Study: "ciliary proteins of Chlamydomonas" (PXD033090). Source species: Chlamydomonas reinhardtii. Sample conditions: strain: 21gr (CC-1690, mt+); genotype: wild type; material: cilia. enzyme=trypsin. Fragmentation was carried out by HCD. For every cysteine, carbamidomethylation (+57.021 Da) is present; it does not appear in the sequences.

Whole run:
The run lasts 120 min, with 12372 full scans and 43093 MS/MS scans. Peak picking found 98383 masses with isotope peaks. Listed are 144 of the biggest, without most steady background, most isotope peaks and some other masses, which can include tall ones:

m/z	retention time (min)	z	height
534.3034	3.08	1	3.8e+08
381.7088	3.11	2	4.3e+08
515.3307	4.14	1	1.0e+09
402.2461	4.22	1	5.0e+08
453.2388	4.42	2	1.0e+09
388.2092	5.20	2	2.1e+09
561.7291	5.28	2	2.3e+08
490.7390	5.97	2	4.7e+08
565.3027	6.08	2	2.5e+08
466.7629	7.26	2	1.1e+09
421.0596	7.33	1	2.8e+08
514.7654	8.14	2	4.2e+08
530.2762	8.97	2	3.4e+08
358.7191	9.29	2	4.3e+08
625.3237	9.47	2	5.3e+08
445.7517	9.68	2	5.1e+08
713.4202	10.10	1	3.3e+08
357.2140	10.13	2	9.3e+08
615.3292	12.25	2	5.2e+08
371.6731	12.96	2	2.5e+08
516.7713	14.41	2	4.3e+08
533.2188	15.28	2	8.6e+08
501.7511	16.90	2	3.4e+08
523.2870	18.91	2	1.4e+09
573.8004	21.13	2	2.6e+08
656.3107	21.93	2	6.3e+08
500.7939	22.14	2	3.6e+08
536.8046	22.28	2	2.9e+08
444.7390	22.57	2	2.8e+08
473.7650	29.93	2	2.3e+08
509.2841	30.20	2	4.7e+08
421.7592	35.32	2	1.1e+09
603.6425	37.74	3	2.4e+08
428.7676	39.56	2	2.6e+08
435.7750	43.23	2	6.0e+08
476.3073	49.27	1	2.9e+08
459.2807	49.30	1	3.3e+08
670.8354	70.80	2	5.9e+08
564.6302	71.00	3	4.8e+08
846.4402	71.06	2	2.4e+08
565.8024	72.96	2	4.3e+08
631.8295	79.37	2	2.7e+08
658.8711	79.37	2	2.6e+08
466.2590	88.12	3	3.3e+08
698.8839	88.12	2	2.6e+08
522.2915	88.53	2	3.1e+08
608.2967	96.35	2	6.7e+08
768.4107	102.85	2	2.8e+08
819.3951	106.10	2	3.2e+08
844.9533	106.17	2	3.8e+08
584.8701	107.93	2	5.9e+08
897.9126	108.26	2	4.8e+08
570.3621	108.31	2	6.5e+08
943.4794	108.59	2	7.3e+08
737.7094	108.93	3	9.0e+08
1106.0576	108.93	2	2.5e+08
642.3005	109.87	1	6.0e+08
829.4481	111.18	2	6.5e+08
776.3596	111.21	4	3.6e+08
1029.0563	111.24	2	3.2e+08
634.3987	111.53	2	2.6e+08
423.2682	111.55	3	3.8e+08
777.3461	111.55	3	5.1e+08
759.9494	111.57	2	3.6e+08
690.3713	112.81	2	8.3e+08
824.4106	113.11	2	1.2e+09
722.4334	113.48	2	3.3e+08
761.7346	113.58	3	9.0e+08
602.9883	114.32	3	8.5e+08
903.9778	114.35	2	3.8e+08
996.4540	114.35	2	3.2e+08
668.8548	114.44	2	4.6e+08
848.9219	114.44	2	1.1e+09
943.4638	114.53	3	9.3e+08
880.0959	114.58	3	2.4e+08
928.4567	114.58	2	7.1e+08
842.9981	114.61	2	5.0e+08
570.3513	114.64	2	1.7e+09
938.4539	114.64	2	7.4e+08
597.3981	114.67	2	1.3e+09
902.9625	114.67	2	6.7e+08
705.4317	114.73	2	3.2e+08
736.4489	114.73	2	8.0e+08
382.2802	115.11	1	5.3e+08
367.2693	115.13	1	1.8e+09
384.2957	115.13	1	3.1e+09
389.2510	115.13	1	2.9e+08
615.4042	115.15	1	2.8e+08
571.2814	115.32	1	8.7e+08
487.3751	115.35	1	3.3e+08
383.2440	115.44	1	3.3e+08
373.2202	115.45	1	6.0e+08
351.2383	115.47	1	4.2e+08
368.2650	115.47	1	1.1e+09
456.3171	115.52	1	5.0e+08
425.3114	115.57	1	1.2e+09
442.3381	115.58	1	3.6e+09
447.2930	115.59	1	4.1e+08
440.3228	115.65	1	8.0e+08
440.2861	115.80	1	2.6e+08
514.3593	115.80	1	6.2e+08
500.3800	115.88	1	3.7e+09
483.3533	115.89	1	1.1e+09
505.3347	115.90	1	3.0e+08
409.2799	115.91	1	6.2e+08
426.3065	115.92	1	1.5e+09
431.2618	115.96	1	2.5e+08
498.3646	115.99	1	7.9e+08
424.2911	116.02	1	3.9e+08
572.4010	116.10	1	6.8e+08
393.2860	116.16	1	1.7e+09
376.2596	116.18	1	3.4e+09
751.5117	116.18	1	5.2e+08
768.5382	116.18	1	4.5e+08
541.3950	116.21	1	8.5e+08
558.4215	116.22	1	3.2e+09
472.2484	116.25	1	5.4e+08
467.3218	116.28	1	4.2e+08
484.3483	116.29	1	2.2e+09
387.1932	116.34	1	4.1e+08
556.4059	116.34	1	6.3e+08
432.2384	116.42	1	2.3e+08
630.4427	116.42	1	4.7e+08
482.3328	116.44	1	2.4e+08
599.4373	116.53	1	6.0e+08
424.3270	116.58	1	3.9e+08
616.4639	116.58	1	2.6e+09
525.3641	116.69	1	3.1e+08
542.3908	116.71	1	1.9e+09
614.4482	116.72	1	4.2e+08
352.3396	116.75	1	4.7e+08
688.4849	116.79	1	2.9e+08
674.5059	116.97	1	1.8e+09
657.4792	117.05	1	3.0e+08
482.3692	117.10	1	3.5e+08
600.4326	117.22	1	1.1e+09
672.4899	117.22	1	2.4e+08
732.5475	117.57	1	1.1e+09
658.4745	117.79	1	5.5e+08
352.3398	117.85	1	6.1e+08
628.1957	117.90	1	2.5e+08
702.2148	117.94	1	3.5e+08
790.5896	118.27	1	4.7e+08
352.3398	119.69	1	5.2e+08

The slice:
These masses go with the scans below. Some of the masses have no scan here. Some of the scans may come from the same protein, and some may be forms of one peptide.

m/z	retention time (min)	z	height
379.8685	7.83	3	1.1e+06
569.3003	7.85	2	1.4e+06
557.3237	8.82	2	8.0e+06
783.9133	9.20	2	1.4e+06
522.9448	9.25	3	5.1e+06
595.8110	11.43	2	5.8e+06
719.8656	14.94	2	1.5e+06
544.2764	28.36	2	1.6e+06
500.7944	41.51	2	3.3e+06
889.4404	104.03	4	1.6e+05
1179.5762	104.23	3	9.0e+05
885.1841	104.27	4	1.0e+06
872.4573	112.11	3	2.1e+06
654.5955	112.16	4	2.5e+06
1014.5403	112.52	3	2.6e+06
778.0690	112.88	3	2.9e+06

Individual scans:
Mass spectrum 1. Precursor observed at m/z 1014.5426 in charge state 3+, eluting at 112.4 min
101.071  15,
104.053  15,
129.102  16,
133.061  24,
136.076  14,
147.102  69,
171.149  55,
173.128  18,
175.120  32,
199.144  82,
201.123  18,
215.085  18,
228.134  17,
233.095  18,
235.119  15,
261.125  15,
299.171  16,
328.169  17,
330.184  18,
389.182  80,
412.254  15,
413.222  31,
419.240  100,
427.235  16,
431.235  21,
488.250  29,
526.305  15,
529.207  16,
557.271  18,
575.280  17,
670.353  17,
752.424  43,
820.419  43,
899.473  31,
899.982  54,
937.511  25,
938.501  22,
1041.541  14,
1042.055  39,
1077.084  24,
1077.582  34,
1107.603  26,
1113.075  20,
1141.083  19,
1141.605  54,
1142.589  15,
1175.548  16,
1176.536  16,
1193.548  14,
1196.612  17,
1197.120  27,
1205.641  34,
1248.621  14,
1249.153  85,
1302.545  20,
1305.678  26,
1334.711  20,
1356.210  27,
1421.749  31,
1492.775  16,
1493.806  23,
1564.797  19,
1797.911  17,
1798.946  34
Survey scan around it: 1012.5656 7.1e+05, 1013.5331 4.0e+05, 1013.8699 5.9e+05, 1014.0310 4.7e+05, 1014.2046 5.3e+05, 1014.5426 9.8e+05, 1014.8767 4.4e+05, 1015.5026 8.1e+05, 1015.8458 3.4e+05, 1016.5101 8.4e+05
Fragment ions: y1 +R (175.120) | y3 +PF (419.240) | y6 +PHV (752.424) | y9 +GGA (937.511) | y11 +GL (1107.603) | y14 +GGI (1334.711) | y15 +S (1421.749) | y16 +A (1492.775) | y19^2 +PHA (899.473) | y23^2 (1041.541) | y24^2 +A (1077.084) | y26^2 +GA (1141.083) | b2 +VV (199.144) | b3 +M (330.184) | b4 +T (431.235) | y27-NH3^2 (1196.612) | b4-H2O (413.222) | b5-H2O (526.305) | a2 (171.149) | int. GGL (228.134) | int. LGGA (299.171) | imm. Q (101.071) | imm. M (104.053) | y19^2 iso1 (899.982) | y24^2 iso1 (1077.582) | y27-NH3^2 iso1 (1197.120)
Interpretation: VVMTLSQGAAGGGLPHAASGGIGLGGAPHVPFR as its M+2 isotope
Confidence in the match: low, 60%
Competing matches: VVMTLSQ(deam)GAAGGGLPHAASGGIGLGGAPHVPFR as its M+1 isotope (very low, 30%)
The extra dalton could be deamidation or an isotope peak.
From: Kinesin motor domain-containing protein (CHLRE_12g546100v5, A0A2K3D6I6)

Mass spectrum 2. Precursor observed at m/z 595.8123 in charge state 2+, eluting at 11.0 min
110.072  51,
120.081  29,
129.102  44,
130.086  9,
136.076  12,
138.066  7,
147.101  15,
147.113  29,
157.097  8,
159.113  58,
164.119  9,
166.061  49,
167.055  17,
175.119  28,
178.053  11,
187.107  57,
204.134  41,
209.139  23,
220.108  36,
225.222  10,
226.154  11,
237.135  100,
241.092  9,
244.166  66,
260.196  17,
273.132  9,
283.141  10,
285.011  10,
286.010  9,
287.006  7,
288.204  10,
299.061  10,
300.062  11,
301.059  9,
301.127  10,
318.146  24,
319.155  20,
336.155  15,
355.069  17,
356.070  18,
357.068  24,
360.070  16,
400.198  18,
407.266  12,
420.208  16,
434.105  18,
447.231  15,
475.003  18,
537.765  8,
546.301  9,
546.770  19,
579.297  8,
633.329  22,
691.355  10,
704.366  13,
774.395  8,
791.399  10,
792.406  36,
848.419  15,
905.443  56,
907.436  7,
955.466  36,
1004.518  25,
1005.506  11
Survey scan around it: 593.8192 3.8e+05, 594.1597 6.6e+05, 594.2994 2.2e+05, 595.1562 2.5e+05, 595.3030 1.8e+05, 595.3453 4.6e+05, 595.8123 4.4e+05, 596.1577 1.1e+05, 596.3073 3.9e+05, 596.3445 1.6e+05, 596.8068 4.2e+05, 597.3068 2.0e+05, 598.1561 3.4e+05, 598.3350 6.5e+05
Fragment ions: y1 +R (175.119) | y4 +ANS (447.231) | y5 +V (546.301) | y6 +S (633.329) | y7 +A (704.366) | y8 +S (791.399) | y9 +G (848.419) | y10 +G (905.443) | y11 +V (1004.518) | b2 +SV (187.107) | a2 (159.113)
Interpretation: SVVGGSASVANSR
Confidence in the match: high, 99%
From: Kinesin motor domain-containing protein (CHLRE_12g546100v5, A0A2K3D6I6)

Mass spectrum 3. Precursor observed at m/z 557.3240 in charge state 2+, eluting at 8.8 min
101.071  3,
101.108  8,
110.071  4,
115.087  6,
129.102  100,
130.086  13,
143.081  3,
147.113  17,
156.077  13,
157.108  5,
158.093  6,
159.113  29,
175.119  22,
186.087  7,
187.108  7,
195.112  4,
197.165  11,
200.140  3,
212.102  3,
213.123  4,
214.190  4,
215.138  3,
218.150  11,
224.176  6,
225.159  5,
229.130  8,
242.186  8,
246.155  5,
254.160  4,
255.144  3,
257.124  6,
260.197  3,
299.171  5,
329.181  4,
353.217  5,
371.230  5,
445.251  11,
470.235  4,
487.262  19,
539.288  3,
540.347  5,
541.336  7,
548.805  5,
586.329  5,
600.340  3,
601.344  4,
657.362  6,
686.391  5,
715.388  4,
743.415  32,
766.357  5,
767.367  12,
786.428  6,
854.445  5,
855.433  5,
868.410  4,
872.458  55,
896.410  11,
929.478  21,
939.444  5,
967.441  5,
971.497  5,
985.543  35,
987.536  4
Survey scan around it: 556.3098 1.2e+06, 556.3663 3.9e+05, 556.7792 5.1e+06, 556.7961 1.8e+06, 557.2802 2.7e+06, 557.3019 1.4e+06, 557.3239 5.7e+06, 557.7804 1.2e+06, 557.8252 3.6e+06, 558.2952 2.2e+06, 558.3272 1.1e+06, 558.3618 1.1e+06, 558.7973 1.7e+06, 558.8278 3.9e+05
Fragment ions: y1 +R (175.119) | y2 +A (246.155) | y4 +AQ (445.251) | y6 +QL (686.391) | y7 +G (743.415) | y8 +E (872.458) | y9 +L (985.543) | b2 +KL (242.186) | b3 +E (371.230) | y1-H2O (157.108) | y1-NH3 (158.093) | y2-NH3 (229.130) | y8-H2O (854.445) | y8-NH3 (855.433) | b2-H2O (224.176) | b2-NH3 (225.159) | b3-H2O (353.217) | b5-NH3 (539.288) | a1 (101.108) | a2 (214.190) | parent-NH3^2 (548.805) | int. GQL (299.171) | imm. Q (101.071)
Interpretation: KLEGQLAQAR
Confidence in the match: high, 99%
From: Kinesin motor domain-containing protein (CHLRE_12g546100v5, A0A2K3D6I6)

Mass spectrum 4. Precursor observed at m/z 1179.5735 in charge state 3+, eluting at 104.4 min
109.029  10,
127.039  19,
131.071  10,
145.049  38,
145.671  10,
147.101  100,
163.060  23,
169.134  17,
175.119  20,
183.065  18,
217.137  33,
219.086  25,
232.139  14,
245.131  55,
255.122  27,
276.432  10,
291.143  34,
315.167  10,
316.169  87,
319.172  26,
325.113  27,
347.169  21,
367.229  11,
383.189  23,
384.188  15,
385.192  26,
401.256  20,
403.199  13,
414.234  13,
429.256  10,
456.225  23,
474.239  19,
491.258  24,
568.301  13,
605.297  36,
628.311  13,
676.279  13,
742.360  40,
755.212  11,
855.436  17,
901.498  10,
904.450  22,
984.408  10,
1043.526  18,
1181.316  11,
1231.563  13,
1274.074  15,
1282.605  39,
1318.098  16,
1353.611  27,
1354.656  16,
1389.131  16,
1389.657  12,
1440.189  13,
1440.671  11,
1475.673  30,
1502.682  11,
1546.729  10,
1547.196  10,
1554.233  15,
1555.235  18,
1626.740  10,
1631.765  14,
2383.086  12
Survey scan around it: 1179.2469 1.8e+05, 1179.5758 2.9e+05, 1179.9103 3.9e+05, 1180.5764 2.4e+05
Fragment ions: y1 +R (175.119) | y2 +G (232.139) | y3 +S (319.172) | y5 +TA (491.258) | y6 +N (605.297) | y7 +H (742.360) | y8 +L (855.436) | y10 +TS (1043.526) | y16 (1631.765) | y28^2 (1282.605) | y29^2 +A (1318.098) | y30^2 +A (1353.611) | y31^2 +A (1389.131) | y35^2 (1554.233) | b2 +LM (245.131) | b3 +A (316.169) | b4 +I (429.256) | b10 (901.498) | y5-NH3 (474.239) | y28-NH3^2 (1274.074) | a2 (217.137) | a4 (401.256) | int. AATA (315.167) | int. MAIS (403.199)
Interpretation: LMAISAATAAAGGSTAGSSTGGLSANQSTTSLHNTASGR as its M+1 isotope
Confidence in the match: fairly high, 90%
From: Kinesin motor domain-containing protein (CHLRE_12g546100v5, A0A2K3D6I6)

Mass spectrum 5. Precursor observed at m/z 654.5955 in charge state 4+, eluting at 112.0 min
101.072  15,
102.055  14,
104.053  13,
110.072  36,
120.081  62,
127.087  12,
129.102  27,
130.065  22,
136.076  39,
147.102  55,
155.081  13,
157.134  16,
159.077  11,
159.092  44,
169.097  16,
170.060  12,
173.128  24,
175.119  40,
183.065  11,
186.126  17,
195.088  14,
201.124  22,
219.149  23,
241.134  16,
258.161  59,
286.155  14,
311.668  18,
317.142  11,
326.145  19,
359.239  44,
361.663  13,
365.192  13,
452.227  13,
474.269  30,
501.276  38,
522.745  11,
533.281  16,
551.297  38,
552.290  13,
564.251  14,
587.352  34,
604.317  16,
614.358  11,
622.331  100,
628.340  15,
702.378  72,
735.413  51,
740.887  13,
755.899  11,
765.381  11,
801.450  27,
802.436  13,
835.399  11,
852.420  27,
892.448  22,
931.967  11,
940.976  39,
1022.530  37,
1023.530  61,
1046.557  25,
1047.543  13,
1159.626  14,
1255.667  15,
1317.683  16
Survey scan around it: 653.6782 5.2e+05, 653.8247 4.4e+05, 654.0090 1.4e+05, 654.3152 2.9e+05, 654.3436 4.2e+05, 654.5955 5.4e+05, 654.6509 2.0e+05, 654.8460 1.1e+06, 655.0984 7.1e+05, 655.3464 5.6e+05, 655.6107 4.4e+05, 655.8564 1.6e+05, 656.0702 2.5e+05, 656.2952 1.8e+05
Fragment ions: y1 +R (175.119) | y3 +AL (359.239) | y4 +D (474.269) | y5 +L (587.352) | y6 +D (702.378) | y7 +V (801.450) | y10 +GST (1046.557) | y11 +L (1159.626) | y13 +SA (1317.683) | y19^2 (892.448) | y20^2 +P (940.976) | b2 +HG (195.088) | b4 +GL (365.192) | b5 +S (452.227) | b6 +V (551.297) | b7 +A (622.331) | b7^2 (311.668) | b8 +L (735.413) | y20-H2O^2 (931.967) | b6-H2O (533.281) | b7-H2O (604.317) | int. PG-CO (127.087) | int. PG (155.081) | int. SA (159.077) | int. LS-CO (173.128) | int. LS (201.124) | imm. H (110.072)
Interpretation: HGGLSVALPGSGAGHSALGSTVDLDALR
Confidence in the match: high, 99%
From: Kinesin motor domain-containing protein (CHLRE_12g546100v5, A0A2K3D6I6)

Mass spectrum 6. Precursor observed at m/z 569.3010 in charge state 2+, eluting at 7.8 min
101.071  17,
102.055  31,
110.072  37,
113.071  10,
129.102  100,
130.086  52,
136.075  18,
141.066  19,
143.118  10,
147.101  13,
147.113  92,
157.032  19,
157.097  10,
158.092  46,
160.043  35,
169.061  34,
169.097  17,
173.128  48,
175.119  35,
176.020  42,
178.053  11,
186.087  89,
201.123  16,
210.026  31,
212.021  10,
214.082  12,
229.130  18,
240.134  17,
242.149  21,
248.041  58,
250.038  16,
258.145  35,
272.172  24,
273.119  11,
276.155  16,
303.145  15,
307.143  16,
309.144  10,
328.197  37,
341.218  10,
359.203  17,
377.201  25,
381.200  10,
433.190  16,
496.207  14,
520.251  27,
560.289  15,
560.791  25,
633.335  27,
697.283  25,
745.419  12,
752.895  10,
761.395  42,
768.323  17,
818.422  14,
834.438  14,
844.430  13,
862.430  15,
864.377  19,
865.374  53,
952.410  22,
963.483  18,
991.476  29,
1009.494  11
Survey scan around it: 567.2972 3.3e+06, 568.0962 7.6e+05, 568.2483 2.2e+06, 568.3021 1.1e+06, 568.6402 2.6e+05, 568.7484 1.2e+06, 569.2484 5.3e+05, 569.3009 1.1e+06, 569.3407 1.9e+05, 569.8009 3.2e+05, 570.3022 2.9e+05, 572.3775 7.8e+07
Fragment ions: y1 +K (147.113) | y2 +E (276.155) | y3 +T (377.201) | y7 (818.422) | b4 (520.251) | b5 +L (633.335) | b6 +Q (761.395) | b6^2 (381.200) | b7 +T (862.430) | b8 +E (991.476) | y1-H2O (129.102) | y1-NH3 (130.086) | y2-H2O (258.145) | b2-NH3 (303.145) | b7-H2O (844.430) | a8 (963.483) | parent-H2O^2 (560.289) | parent-NH3^2 (560.791) | imm. Q (101.071) | imm. E (102.055) | imm. Y (136.075)
Interpretation: YRAELQTEK
Confidence in the match: high, 99%
From: Kinesin motor domain-containing protein (CHLRE_12g546100v5, A0A2K3D6I6)

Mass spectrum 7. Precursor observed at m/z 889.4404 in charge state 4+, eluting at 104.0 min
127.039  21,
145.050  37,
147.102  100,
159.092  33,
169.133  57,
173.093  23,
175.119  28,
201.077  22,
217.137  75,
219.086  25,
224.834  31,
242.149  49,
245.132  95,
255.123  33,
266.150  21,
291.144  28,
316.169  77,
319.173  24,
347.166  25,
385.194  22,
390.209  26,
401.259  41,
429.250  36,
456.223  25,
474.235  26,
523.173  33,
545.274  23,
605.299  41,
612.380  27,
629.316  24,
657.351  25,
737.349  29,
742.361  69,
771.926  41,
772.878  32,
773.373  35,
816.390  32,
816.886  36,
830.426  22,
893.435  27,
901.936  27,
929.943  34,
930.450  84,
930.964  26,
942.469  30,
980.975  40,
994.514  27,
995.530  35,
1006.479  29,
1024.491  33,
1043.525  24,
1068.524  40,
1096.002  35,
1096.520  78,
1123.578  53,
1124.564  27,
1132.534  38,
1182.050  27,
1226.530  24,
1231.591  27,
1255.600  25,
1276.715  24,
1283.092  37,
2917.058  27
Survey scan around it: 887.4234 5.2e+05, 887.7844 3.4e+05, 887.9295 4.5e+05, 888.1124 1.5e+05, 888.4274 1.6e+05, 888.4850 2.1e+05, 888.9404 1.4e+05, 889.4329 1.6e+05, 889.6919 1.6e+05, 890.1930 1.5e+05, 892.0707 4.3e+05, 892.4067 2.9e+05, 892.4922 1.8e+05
Fragment ions: y1 +R (175.119) | y3 +SG (319.173) | y4 +A (390.209) | y6 +NT (605.299) | y7 +H (742.361) | y9 +SL (942.469) | y10 +T (1043.525) | y12 +ST (1231.591) | y15^2 +AN(deam)Q (773.373) | y16^2 +S (816.886) | y18^2 +GL (901.936) | y19^2 +G (930.450) | y20^2 +T (980.975) | y21^2 +S (1024.491) | y23^2 +GS (1096.520) | y28^2 (1283.092) | y5-NH3 (474.235) | y18-NH3^2 (893.435)
Interpretation: LM(ox)AISAATAAAGGSTAGSSTGGLSAN(deam)QSTTSLHNTASGR as its M+2 isotope
Confidence in the match: medium, 65%
Competing matches: LM(ox)AISAATAAAGGSTAGSSTGGLSANQ(deam)STTSLHNTASGR as its M+2 isotope (very low, 20%)
From: Kinesin motor domain-containing protein (CHLRE_12g546100v5, A0A2K3D6I6)

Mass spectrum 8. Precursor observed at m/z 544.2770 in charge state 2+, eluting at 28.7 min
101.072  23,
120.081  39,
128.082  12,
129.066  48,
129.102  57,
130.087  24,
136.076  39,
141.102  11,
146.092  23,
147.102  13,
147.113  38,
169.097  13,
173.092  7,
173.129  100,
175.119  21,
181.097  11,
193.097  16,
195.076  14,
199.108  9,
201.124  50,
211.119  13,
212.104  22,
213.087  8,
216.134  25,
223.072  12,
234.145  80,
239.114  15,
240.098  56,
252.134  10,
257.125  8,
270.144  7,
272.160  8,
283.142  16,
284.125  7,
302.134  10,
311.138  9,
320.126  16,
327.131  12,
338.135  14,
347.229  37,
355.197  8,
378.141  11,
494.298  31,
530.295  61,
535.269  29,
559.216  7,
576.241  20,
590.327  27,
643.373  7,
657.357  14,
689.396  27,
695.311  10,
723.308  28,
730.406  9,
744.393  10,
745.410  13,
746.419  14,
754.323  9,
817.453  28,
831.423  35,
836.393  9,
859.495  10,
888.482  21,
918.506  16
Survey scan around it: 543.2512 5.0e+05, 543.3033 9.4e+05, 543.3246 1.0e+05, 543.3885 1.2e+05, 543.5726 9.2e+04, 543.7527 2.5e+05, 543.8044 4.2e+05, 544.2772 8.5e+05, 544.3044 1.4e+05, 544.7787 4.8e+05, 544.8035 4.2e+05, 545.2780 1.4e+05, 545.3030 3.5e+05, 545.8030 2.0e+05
Fragment ions: y1 +K (147.113) | y2 +S (234.145) | y3 +L (347.229) | y4 +F (494.298) | y5 +Y (657.357) | y6 +S (744.393) | y7 +S (831.423) | b2 +QQ (257.125) | y1-H2O (129.102) | y1-NH3 (130.087) | y2-H2O (216.134) | b2-H2O (239.114) | b2-NH3 (240.098) | b3-NH3 (327.131) | b5-H2O (576.241) | b6-H2O (723.308) | b7-H2O (836.393) | a1 (101.072) | parent-H2O^2 (535.269) | int. LS-CO (173.129) | int. LS (201.124) | int. YF-CO (283.142) | int. YF (311.138) | int. SSY-H2O (320.126) | int. SSY (338.135) | imm. F (120.081) | imm. Y (136.076)
Interpretation: QQSSYFLSK
Confidence in the match: high, 99%
From: Kinesin motor domain-containing protein (CHLRE_12g546100v5, A0A2K3D6I6)

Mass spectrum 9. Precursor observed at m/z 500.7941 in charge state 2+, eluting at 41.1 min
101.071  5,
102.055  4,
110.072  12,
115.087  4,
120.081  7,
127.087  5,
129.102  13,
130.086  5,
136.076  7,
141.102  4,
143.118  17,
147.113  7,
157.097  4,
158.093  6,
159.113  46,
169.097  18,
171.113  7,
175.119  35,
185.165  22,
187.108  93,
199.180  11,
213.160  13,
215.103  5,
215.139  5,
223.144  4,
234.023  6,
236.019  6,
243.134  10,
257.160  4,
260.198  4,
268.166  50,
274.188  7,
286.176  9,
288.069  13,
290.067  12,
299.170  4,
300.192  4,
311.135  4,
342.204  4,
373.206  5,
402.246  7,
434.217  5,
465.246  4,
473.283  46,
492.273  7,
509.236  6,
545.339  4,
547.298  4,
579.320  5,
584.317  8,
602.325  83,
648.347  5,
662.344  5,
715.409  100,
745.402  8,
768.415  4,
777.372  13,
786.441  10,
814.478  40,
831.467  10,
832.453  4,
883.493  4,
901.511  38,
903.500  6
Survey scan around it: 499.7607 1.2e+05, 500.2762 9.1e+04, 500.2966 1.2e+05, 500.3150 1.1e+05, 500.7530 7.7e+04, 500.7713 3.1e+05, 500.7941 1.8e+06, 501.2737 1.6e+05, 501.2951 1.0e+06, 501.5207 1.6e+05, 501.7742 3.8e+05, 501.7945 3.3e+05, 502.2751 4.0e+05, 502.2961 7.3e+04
Fragment ions: y1 +R (175.119) | y2 +V (274.188) | y3 +Q (402.246) | y4 +A (473.283) | y5 +E (602.325) | y6 +L (715.409) | y7 +V (814.478) | y8 +S (901.511) | b2 +VS (187.108) | b3 +V (286.176) | y1-NH3 (158.093) | y2-NH3 (257.160) | y5-H2O (584.317) | y8-H2O (883.493) | b2-H2O (169.097) | b3-H2O (268.166) | a2 (159.113) | int. VL-CO (185.165) | int. VL (213.160) | int. LE-CO (215.139) | int. LE (243.134) | int. AQV (299.170) | int. SVL (300.192) | int. VLE (342.204) | imm. Q (101.071) | imm. E (102.055)
Interpretation: VSVLEAQVR
Confidence in the match: high, 99%
From: Kinesin motor domain-containing protein (CHLRE_12g546100v5, A0A2K3D6I6)

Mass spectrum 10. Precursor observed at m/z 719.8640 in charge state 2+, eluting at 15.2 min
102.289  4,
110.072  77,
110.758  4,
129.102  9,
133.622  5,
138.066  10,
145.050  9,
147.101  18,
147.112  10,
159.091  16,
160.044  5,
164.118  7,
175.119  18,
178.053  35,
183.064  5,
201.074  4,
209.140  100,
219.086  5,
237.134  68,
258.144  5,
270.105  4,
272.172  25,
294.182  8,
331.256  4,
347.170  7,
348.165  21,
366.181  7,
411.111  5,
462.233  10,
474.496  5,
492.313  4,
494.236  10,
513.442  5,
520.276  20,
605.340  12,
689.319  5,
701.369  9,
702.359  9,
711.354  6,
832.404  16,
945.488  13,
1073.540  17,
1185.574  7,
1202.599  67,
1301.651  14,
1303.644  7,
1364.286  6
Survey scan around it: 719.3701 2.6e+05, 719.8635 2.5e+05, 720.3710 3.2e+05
Fragment ions: y1 +R (175.119) | y6 (701.369) | y7 +M (832.404) | y8 +L (945.488) | y9 +Q (1073.540) | y10 +E (1202.599) | y11 +V (1301.651) | b2 +HV (237.134) | b3 +E (366.181) | b4 +Q (494.236) | y10-NH3 (1185.574) | b3-H2O (348.165) | a2 (209.140) | parent-NH3^2 (711.354) | imm. H (110.072)
Interpretation: HVEQLMQQQAAR
Confidence in the match: high, 99%
From: Kinesin motor domain-containing protein (CHLRE_12g546100v5, A0A2K3D6I6)

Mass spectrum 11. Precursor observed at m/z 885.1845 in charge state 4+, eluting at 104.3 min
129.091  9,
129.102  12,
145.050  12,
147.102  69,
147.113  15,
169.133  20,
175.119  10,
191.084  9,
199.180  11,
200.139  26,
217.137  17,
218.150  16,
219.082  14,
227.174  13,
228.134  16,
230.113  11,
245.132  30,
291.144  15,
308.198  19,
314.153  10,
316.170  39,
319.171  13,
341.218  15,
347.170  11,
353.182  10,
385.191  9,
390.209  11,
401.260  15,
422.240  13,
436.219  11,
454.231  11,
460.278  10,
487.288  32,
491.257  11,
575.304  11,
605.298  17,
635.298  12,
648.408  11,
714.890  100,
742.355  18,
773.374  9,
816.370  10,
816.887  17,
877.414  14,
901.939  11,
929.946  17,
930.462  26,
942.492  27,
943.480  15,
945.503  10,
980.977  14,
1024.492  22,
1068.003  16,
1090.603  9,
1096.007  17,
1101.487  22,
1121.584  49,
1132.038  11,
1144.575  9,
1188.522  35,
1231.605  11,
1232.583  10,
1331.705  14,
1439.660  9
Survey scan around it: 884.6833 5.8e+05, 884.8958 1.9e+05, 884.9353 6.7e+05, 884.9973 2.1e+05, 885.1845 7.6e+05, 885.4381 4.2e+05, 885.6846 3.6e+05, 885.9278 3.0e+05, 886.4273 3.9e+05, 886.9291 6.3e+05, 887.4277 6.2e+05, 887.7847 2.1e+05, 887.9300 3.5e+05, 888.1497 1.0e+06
Fragment ions: y1 +R (175.119) | y3 +SG (319.171) | y4 +A (390.209) | y5 +T (491.257) | y6 +N (605.298) | y7 +H (742.355) | y9 +SL (942.492) | y11 +TT (1144.575) | y12 +S (1231.605) | y15^2 +AN(deam)Q (773.374) | y16^2 +S (816.887) | y18^2 +GL (901.939) | y19^2 +G (930.462) | y20^2 +T (980.977) | y21^2 +S (1024.492) | y22^2 +S (1068.003) | y24^2 +AG (1132.038) | b2 +LM (245.132) | b3 +A (316.170) | a2 (217.137) | int. GGL (228.134) | int. SAA (230.113)
Interpretation: LMAISAATAAAGGSTAGSSTGGLSAN(deam)QSTTSLHNTASGR as its M+1 isotope
Confidence in the match: medium, 70%
Competing matches: LMAISAATAAAGGSTAGSSTGGLSANQ(deam)STTSLHNTASGR as its M+1 isotope (very low, 20%)
From: Kinesin motor domain-containing protein (CHLRE_12g546100v5, A0A2K3D6I6)

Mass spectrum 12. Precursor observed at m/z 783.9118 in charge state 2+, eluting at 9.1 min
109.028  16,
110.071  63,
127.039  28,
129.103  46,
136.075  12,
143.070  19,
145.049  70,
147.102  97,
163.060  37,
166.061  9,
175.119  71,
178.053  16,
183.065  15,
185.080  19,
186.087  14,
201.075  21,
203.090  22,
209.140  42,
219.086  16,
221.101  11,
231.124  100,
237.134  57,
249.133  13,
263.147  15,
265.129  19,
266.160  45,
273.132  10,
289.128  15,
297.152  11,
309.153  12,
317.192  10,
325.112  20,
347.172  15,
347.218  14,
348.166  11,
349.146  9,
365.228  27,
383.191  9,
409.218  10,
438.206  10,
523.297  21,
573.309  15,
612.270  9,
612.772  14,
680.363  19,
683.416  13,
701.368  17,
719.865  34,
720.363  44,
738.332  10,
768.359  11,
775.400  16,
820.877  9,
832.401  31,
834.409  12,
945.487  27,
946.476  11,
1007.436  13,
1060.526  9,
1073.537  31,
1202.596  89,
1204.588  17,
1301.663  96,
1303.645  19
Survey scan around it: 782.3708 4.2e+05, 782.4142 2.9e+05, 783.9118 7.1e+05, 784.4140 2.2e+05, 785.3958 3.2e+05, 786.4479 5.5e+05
Against scan 10, this peptide measures about 128.10 Da heavier. Recurring here: that scan's y1, y6, y7, y8, y9, y10 and y11. Moved by the same mass: scan 10's b2 to 365.228 (b3 here).
Fragment ions: y1 +R (175.119) | y3 +AA (317.192) | y5 +QQ (573.309) | y6 +Q (701.368) | y7 +M (832.401) | y8 +L (945.487) | y9 +Q (1073.537) | y10 +E (1202.596) | y11 +V (1301.663) | y12^2 +H (719.865) | b2 +KH (266.160) | b3 +V (365.228) | b2-NH3 (249.133) | b3-H2O (347.218) | b11-H2O (1303.645) | parent-NH3^2 (775.400) | imm. H (110.071) | y12^2 iso1 (720.363)
Interpretation: KHVEQLMQQQAAR
Confidence in the match: high, 99%
From: Kinesin motor domain-containing protein (CHLRE_12g546100v5, A0A2K3D6I6)

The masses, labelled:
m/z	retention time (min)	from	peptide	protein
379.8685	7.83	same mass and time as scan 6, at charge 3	YRAELQTEK	Kinesin motor domain-containing protein (A0A2K3D6I6)
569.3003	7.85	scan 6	YRAELQTEK	Kinesin motor domain-containing protein (A0A2K3D6I6)
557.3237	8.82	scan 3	KLEGQLAQAR	Kinesin motor domain-containing protein (A0A2K3D6I6)
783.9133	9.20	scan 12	KHVEQLMQQQAAR	Kinesin motor domain-containing protein (A0A2K3D6I6)
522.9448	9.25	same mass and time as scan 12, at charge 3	KHVEQLMQQQAAR	Kinesin motor domain-containing protein (A0A2K3D6I6)
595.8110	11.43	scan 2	SVVGGSASVANSR	Kinesin motor domain-containing protein (A0A2K3D6I6)
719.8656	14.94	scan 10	HVEQLMQQQAAR	Kinesin motor domain-containing protein (A0A2K3D6I6)
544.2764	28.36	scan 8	QQSSYFLSK	Kinesin motor domain-containing protein (A0A2K3D6I6)
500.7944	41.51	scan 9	VSVLEAQVR	Kinesin motor domain-containing protein (A0A2K3D6I6)
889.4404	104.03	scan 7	LM(ox)AISAATAAAGGSTAGSSTGGLSAN(deam)QSTTSLHNTASGR as its M+2 isotope (uncertain)	Kinesin motor domain-containing protein (A0A2K3D6I6)
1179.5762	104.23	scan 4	LMAISAATAAAGGSTAGSSTGGLSANQSTTSLHNTASGR as its M+1 isotope	Kinesin motor domain-containing protein (A0A2K3D6I6)
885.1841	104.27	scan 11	LMAISAATAAAGGSTAGSSTGGLSAN(deam)QSTTSLHNTASGR as its M+1 isotope (uncertain)	Kinesin motor domain-containing protein (A0A2K3D6I6)
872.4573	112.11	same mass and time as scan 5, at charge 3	HGGLSVALPGSGAGHSALGSTVDLDALR	Kinesin motor domain-containing protein (A0A2K3D6I6)
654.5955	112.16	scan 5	HGGLSVALPGSGAGHSALGSTVDLDALR	Kinesin motor domain-containing protein (A0A2K3D6I6)
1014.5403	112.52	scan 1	VVMTLSQGAAGGGLPHAASGGIGLGGAPHVPFR as its M+2 isotope (uncertain)	Kinesin motor domain-containing protein (A0A2K3D6I6)
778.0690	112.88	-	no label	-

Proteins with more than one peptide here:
- Scans 1, 2, 3, 4, 5, 6, 7, 8, 9, 10, 11 and 12: 10 peptides of Kinesin motor domain-containing protein (CHLRE_12g546100v5, A0A2K3D6I6). These scans cover residues 340-372, 564-595, 710-722, 736-744, 838-904 and 942-950 of its 1054 residues.